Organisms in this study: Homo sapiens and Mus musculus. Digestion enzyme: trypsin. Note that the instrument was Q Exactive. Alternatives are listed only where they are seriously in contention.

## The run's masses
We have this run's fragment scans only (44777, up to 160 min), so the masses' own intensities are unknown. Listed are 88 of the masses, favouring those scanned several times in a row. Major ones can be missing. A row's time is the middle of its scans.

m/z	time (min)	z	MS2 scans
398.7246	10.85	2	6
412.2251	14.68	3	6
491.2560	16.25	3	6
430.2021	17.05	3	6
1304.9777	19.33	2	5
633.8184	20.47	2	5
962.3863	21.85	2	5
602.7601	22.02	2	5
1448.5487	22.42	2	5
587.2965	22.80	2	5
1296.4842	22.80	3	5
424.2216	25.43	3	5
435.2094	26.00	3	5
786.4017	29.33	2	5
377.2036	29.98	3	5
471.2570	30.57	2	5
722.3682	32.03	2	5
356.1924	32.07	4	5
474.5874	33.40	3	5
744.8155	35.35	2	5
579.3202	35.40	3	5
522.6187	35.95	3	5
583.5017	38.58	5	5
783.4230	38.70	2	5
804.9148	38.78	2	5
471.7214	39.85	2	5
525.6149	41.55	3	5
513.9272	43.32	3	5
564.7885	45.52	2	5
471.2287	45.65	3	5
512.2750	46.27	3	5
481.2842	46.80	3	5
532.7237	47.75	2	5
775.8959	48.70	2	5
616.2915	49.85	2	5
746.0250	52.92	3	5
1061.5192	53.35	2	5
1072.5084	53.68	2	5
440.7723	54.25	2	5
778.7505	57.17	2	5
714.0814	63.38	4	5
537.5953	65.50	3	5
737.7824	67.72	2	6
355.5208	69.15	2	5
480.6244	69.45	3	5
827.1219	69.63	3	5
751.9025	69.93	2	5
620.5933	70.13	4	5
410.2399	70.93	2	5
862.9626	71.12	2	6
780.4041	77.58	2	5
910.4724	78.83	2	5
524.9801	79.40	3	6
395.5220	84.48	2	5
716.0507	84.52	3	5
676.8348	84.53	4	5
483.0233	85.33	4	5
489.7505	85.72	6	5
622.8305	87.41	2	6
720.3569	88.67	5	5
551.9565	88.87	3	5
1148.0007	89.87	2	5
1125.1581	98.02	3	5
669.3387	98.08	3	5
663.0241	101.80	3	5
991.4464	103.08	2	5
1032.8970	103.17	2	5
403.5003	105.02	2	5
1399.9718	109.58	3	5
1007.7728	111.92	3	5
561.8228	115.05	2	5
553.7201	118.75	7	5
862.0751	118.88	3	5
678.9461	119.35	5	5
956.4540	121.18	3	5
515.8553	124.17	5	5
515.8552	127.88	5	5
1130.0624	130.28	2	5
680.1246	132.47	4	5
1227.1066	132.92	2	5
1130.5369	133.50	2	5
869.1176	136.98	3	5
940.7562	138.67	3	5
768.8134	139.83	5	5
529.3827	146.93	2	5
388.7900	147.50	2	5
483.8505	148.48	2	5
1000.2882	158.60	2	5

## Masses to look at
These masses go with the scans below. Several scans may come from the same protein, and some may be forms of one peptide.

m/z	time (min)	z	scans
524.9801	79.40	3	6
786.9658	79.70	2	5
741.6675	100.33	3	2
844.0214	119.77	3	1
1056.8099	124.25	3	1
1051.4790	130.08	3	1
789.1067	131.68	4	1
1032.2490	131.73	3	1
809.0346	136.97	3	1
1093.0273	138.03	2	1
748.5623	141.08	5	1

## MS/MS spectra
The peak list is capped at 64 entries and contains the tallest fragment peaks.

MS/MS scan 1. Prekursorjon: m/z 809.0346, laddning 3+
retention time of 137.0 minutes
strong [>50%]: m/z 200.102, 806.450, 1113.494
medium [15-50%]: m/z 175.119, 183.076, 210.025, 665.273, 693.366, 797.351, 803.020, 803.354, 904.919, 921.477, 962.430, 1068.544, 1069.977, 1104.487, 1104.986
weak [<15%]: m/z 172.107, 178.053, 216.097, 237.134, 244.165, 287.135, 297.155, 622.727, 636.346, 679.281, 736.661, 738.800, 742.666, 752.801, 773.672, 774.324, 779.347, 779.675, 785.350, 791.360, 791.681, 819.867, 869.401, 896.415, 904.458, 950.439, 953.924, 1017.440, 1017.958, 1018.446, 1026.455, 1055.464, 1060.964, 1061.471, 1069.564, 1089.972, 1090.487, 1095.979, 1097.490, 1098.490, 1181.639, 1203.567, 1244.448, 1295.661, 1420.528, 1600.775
Best hit: unassigned

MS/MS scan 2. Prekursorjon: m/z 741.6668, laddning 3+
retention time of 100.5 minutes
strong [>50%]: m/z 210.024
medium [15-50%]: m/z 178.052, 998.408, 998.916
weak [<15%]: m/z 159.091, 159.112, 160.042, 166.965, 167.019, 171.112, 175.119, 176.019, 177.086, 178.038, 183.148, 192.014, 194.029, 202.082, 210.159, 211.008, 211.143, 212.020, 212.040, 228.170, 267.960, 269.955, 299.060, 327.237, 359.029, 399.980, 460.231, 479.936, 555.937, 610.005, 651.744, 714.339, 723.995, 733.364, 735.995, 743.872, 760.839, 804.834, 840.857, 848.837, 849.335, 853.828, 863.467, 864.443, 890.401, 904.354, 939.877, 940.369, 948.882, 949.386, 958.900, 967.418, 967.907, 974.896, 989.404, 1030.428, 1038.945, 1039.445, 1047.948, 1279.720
Best hit: KVVAEVYDQERFDNSDLSA + a calcium ion in place of two protons (+37.947 Da) (site open)
Assignment confidence: 40%
Matched peaks: y2 = 177.086, b2-H2O = 210.159, b2-NH3 = 211.143, b2 = 228.170, b3 = 327.237, y11-NH3(2+) = 651.744, precursor-NH3(3+) = 735.995, y14(2+) = 848.837, y14(2+) 13C = 849.335, y15-H2O(2+) = 904.354, y16-H2O(2+) = 939.877, y16-NH3(2+) = 940.369, y16(2+) = 948.882, y16(2+) 13C = 949.386, b16-NH3(2+) = 958.900, b16(2+) = 967.418, y17-H2O(2+) = 989.404, y17(2+) = 998.408, y17(2+) 13C = 998.916, y18-H2O(2+) = 1038.945, y18-NH3(2+) = 1039.445, y18(2+) = 1047.948

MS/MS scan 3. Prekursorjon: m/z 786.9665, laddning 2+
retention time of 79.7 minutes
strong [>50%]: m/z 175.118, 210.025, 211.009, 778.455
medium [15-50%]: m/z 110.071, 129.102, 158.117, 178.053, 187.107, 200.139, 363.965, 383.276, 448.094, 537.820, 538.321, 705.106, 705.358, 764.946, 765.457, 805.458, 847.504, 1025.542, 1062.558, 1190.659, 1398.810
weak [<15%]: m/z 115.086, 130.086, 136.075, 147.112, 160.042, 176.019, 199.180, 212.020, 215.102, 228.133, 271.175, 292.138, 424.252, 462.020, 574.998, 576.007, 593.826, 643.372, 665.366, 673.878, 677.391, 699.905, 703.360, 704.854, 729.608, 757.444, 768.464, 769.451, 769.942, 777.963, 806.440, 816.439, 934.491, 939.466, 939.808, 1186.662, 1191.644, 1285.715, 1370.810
Best hit: LLRKQESTVMVLR
Assignment confidence: 99%
Matched peaks: y1 = 175.118, a2 = 199.180, y2-NH3 = 271.175, b3 = 383.276, b10(2+) = 593.826, b11(2+) = 643.372, y11-NH3(2+) = 665.366, y11(2+) = 673.878, b12(2+) = 699.905, b6 = 768.464, precursor-H2O(2+) = 777.963, precursor-NH3(2+) = 778.455, y7 = 805.458, y8 = 934.491, y9 = 1062.558, b10 = 1186.662, y10 = 1190.659, b11 = 1285.715, a12 = 1370.810, b12 = 1398.810

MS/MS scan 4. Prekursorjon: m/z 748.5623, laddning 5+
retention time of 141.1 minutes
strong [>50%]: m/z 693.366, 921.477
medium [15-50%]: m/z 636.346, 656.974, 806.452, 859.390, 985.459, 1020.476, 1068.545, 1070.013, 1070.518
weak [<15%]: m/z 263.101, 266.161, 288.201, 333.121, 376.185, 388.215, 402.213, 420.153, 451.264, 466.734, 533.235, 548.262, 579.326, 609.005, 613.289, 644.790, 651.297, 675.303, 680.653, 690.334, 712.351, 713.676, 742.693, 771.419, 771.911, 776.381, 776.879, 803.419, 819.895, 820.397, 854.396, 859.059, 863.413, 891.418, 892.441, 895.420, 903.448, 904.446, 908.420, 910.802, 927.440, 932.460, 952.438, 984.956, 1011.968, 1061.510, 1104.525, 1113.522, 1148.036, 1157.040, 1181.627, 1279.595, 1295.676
Best hit: HKGYGFIEYEKAQSSQDAVSSMNLFDLGGQYLR
Assignment confidence: 99%
Matched peaks: FD internal = 263.101, b2 = 266.161, y2 = 288.201, SMN internal = 333.121, LFD internal = 376.185, b7(2+) = 402.213, SSMN internal = 420.153, y3 = 451.264, b8(2+) = 466.734, b9(2+) = 548.262, y4 = 579.326, y5 = 636.346, b17(3+) = 656.974, b18(3+) = 680.653, b6 = 690.334, y6 = 693.366, b12(2+) = 712.351, b19(3+) = 713.676, b20(3+) = 742.693, b13(2+) = 776.381, b13(2+) 13C = 776.879, b7 = 803.419, y7 = 806.452, b14(2+) = 819.895, b14(2+) 13C = 820.397, b15(2+) = 863.413, y8-NH3 = 904.446, y8 = 921.477, b16(2+) = 927.440, b8 = 932.460, b17(2+) = 984.956, b17(2+) 13C = 985.459, b18-NH3(2+) = 1011.968, b18(2+) = 1020.476, y9 = 1068.545, b19(2+) = 1070.013, b19(2+) 13C = 1070.518, b20-H2O(2+) = 1104.525, b20(2+) = 1113.522, b21-H2O(2+) = 1148.036, b21(2+) = 1157.040, y10 = 1181.627, y11 = 1295.676

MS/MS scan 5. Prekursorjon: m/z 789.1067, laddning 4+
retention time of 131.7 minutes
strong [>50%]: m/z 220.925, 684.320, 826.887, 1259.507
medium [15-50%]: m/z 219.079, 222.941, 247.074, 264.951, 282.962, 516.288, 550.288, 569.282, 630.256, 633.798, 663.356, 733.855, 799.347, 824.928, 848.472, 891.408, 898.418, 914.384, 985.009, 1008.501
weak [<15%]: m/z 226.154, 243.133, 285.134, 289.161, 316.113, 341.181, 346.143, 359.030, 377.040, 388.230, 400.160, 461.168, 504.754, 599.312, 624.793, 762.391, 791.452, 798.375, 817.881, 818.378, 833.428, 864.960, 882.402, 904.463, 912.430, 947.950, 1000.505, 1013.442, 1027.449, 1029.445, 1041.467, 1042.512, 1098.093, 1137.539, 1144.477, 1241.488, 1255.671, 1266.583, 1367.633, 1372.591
Best hit: N[+0.9840]MVDPKDIDDDLEGEVTEEC[+57.0215]GKFGAVNR
Assignment confidence: 98%
Matched peaks: a2 = 219.079, PK internal = 226.154, LE internal = 243.133, b2 = 247.074, y2 = 289.161, EGE internal = 316.113, DPK internal = 341.181, b3 = 346.143, y3 = 388.230, b4 = 461.168, y9(2+) = 504.754, y5 = 516.288, y10(2+) = 569.282, y11-H2O(2+) = 624.793, b11(2+) = 630.256, y11(2+) = 633.798, y6 = 663.356, y12(2+) = 684.320, y13(2+) = 733.855, y7 = 791.452, y14(2+) = 798.375, y15-H2O(2+) = 817.881, y15-NH3(2+) = 818.378, y15(2+) = 826.887, y8 = 848.472, y16-H2O(2+) = 882.402, y16(2+) = 891.408, y24(3+) = 898.418, y17(2+) = 947.950, y9 = 1008.501, b9 = 1029.445, y10 = 1137.539, b10 = 1144.477, b11-H2O = 1241.488, b11 = 1259.507, y11 = 1266.583, y12 = 1367.633, b12 = 1372.591

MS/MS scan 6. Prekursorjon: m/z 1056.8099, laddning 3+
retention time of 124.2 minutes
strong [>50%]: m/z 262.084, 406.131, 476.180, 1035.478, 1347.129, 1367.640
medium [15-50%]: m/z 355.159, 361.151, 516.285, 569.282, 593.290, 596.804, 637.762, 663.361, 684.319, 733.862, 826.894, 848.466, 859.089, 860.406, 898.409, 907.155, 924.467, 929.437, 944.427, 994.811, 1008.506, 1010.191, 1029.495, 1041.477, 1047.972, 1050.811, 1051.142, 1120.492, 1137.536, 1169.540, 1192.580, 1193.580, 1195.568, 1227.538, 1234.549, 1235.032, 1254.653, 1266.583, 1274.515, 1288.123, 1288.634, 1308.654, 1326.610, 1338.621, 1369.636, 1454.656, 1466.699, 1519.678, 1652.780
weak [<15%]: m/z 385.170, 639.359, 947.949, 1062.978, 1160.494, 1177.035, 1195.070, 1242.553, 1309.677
Relative to scan 5, the neutral mass is about 15.01 Da heavier. The peaks in common include scan 5's y10, y10(2+), y11, y12, y12(2+), y13(2+), y15(2+) and y17(2+). Shifted by that mass, divided by the ion's charge: scan 5's b2 to 262.084, b3 to 361.151, b4 to 476.180, b11 to 1274.515, b11(2+) to 637.762.
Best hit: NM[+15.9949]VDPKDIDDDLEGEVTEEC[+57.0215]GKFGAVNR
Assignment confidence: 99%
Matched peaks: b2 = 262.084, b3 = 361.151, b4 = 476.180, y5 = 516.285, y10(2+) = 569.282, b11(2+) = 637.762, y6 = 663.361, y12(2+) = 684.319, y13(2+) = 733.862, y15(2+) = 826.894, y8 = 848.466, b8 = 929.437, y17(2+) = 947.949, y9 = 1008.506, precursor-CH4SO(3+) = 1035.478, precursor-H2O(3+) = 1050.811, precursor-NH3(3+) = 1051.142, y19(2+) = 1062.978, y20(2+) = 1120.492, y10 = 1137.536, y21(2+) = 1177.035, y22(2+) = 1234.549, y11 = 1266.583, b11 = 1274.515, y24-NH3(2+) = 1338.621, y24(2+) = 1347.129, y12 = 1367.640, y13 = 1466.699, y15 = 1652.780

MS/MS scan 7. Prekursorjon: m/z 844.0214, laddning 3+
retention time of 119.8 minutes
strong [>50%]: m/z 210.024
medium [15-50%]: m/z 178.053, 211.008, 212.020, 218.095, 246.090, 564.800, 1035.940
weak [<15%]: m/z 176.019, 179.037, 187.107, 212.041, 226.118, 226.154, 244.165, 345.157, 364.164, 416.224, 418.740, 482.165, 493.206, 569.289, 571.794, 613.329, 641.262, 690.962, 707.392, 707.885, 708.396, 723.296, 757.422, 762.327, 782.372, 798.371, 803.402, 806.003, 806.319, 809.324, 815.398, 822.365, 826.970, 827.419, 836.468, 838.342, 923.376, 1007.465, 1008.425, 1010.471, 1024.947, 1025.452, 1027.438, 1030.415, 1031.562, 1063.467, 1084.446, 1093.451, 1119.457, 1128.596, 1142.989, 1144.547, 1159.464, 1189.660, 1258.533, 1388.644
Best hit: NMVDPKDIDDDLEGEVTEEC[+57.0215]GK plus a sodium ion in place of a proton (+21.982 Da), site not determined
Assignment confidence: 90%
Matched peaks: y2-NH3 = 187.107, a2 = 218.095, b2 = 246.090, b3 = 345.157, y3 = 364.164, y4 = 493.206, PKDID internal = 569.289, y6 = 723.296, y20(3+) = 762.327, y21(3+) = 806.003, y14(2+) = 809.324, y7 = 822.365, precursor-NH3(3+) = 838.342, y16(2+) = 923.376, y9 = 1008.425, b9-H2O = 1010.471, y18-NH3(2+) = 1027.438, y18(2+) = 1035.940, y19-H2O(2+) = 1084.446, y19(2+) = 1093.451, y20(2+) = 1142.989, y10 = 1159.464, b11 = 1258.533

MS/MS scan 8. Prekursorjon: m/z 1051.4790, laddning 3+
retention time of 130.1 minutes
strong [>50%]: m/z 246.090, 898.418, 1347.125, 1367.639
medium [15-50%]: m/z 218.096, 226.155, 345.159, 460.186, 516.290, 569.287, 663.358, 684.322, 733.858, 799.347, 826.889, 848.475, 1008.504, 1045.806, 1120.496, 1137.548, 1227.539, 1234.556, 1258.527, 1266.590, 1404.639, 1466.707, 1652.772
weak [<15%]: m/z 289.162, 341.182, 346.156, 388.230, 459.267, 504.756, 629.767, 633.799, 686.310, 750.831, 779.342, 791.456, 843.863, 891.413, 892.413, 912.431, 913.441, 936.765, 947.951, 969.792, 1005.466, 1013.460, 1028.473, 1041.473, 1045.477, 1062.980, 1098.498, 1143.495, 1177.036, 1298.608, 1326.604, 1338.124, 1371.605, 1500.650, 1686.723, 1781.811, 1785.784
Compared with scan 5, this peptide measures about 0.98 Da lighter. Shared peaks include scan 5's y11, y11(2+), y12, y12(2+), y13(2+), y15(2+), y16(2+) and y17(2+). Shifted by that mass: scan 5's b2 to 246.090, b3 to 345.159, b4 to 460.186, b9 to 1028.473, b10 to 1143.495.
Best hit: NMVDPKDIDDDLEGEVTEEC[+57.0215]GKFGAVNR
Assignment confidence: 99%
Matched peaks: a2 = 218.096, PK internal = 226.155, b2 = 246.090, y2 = 289.162, DPK internal = 341.182, b3 = 345.159, C[+57.0215]GK internal = 346.156, y3 = 388.230, y4 = 459.267, b4 = 460.186, y9(2+) = 504.756, y5 = 516.290, b11(2+) = 629.767, y11(2+) = 633.799, y6 = 663.358, y12(2+) = 684.322, b12(2+) = 686.310, y13(2+) = 733.858, b13(2+) = 750.831, b14(2+) = 779.342, y7 = 791.456, y15(2+) = 826.889, b15(2+) = 843.863, y8 = 848.475, y16(2+) = 891.413, b8 = 913.441, y25(3+) = 936.765, y17(2+) = 947.951, y18(2+) = 1005.466, y9 = 1008.504, y27(3+) = 1013.460, b9 = 1028.473, precursor-H2O(3+) = 1045.477, precursor-NH3(3+) = 1045.806, y19(2+) = 1062.980, y20(2+) = 1120.496, y10 = 1137.548, b10 = 1143.495, y21(2+) = 1177.036, y22(2+) = 1234.556, b11 = 1258.527, y11 = 1266.590, y23(2+) = 1298.608, y24-H2O(2+) = 1338.124, y24(2+) = 1347.125, y12 = 1367.639, b12 = 1371.605, y25(2+) = 1404.639, y13 = 1466.707, b13 = 1500.650, y15 = 1652.772, b15 = 1686.723, y16 = 1781.811, b16 = 1785.784

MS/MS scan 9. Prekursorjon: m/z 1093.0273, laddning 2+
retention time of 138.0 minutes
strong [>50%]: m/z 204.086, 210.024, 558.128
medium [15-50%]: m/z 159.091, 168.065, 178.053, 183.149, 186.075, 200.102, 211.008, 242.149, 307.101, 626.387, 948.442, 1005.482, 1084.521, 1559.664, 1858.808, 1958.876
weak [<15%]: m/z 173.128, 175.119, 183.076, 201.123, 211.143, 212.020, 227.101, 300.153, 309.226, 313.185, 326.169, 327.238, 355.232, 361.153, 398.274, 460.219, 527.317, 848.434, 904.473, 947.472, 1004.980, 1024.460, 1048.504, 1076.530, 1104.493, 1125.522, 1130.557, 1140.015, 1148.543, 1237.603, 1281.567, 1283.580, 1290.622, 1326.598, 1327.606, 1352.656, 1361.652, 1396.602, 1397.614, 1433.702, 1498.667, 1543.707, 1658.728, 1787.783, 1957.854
Best hit: KVVAEVYDQERFDNSDLSA
Assignment confidence: 99%
Matched peaks: b2-NH3 = 211.143, VAE internal = 300.153, b3-H2O = 309.226, b3 = 327.238, b4 = 398.274, b5 = 527.317, b6 = 626.387, b8 = 904.473, b16(2+) = 948.442, b17(2+) = 1004.980, b17(2+) 13C = 1005.482, y9 = 1024.460, b18(2+) = 1048.504, precursor-NH3(2+) = 1084.521, y11 = 1281.567, y12 = 1396.602, y12 13C = 1397.614, y13 = 1559.664, y14 = 1658.728, y15 = 1787.783, y16 = 1858.808, y17 = 1957.854

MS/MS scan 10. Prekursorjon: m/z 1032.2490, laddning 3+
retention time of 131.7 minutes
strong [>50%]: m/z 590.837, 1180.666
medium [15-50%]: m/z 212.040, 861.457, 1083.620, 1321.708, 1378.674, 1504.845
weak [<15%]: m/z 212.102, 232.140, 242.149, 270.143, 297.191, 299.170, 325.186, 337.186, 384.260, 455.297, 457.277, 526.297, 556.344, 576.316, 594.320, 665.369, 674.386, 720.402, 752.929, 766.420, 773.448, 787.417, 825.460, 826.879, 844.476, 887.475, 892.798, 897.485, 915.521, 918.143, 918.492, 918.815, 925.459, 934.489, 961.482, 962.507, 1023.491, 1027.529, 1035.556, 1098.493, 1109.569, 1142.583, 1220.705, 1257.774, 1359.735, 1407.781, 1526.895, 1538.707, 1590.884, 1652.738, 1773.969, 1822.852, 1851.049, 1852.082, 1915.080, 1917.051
Best hit: VGKAVTPPM[+15.9949]PLLTPATPGGLPPAAAVAAAAATAK
Assignment confidence: 90%
Matched peaks: PGG internal = 212.102, AAV internal = 242.149, TPA internal = 270.143, PGGL internal = 325.186, PPAA internal = 337.186, b5 = 455.297, b6 = 556.344, y14(2+) = 590.837, PPM[+15.9949]PLL internal = 665.369, y8 = 674.386, y18(2+) = 752.929, y9 = 773.448, y10 = 844.476, b9 = 897.485, y11 = 915.521, y13 = 1083.620, y14 = 1180.666, b12 = 1220.705, y17 = 1407.781, y18 = 1504.845, b16-CH4SO = 1526.895, b16 = 1590.884, y21 = 1773.969, b20 = 1915.080

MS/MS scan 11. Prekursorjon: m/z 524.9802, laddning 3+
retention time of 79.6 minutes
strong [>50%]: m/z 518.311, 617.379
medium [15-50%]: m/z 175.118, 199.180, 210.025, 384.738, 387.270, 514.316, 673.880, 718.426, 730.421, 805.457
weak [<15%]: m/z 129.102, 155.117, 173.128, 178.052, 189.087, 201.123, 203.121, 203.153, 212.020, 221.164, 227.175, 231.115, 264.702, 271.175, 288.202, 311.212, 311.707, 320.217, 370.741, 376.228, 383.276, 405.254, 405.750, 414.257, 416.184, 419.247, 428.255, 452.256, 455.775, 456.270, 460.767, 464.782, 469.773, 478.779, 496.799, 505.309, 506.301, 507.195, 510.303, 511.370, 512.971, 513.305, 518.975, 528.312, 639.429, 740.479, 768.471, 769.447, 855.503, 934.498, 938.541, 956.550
The same neutral mass as scan 3, at another charge and at about the same time. Recurring here: that scan's b3, b6, y1, y7, y8 and y11(2+).
Best hit: LLRKQESTVMVLR
Assignment confidence: 99%
Matched peaks: TV-CO internal = 173.128, y1 = 175.118, ST internal = 189.087, a2 = 199.180, TV internal = 201.123, VM-CO internal = 203.121, b2 = 227.175, VM internal = 231.115, y2-NH3 = 271.175, y2 = 288.202, b5-H2O(2+) = 311.212, b5-NH3(2+) = 311.707, b5(2+) = 320.217, b6-NH3(2+) = 376.228, b3 = 383.276, b6(2+) = 384.738, y3 = 387.270, b7-H2O(2+) = 419.247, b7(2+) = 428.255, b8-H2O(2+) = 469.773, b8(2+) = 478.779, b4 = 511.370, y4 = 518.311, precursor-H2O(3+) = 518.975, b9(2+) = 528.312, y5 = 617.379, b5 = 639.429, y11(2+) = 673.880, y6 = 718.426, y12(2+) = 730.421, a6 = 740.479, b6 = 768.471, y7 = 805.457, b7 = 855.503, y8 = 934.498, b8-H2O = 938.541, b8 = 956.550

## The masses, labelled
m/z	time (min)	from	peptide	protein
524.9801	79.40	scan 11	LLRKQESTVMVLR	PUF60
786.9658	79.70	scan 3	LLRKQESTVMVLR	PUF60
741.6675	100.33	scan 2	KVVAEVYDQERFDNSDLSA plus a calcium ion in place of two protons (+37.947 Da), site not determined (only a guess)	PUF60, if the peptide is right
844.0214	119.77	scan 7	NMVDPKDIDDDLEGEVTEEC[+57.0215]GK with a sodium ion in place of a proton (+21.982 Da); the site is not settled	PUF60
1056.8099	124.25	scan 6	NM[+15.9949]VDPKDIDDDLEGEVTEEC[+57.0215]GKFGAVNR	PUF60
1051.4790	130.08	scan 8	NMVDPKDIDDDLEGEVTEEC[+57.0215]GKFGAVNR	PUF60
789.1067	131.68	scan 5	N[+0.9840]MVDPKDIDDDLEGEVTEEC[+57.0215]GKFGAVNR	PUF60
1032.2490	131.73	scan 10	VGKAVTPPM[+15.9949]PLLTPATPGGLPPAAAVAAAAATAK	PUF60
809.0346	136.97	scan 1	unlabelled	-
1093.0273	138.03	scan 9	KVVAEVYDQERFDNSDLSA	PUF60
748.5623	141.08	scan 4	HKGYGFIEYEKAQSSQDAVSSMNLFDLGGQYLR	PUF60

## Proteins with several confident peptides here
- Scans 3, 4, 5, 6, 7, 8, 9, 10 and 11: 6 peptides of Poly(U)-binding-splicing factor PUF60 (PUF60, Q9UHX1, Homo sapiens). These scans cover residues 266-332, 455-495 and 541-559 of its 559 residues. Scan 2 may belong here too.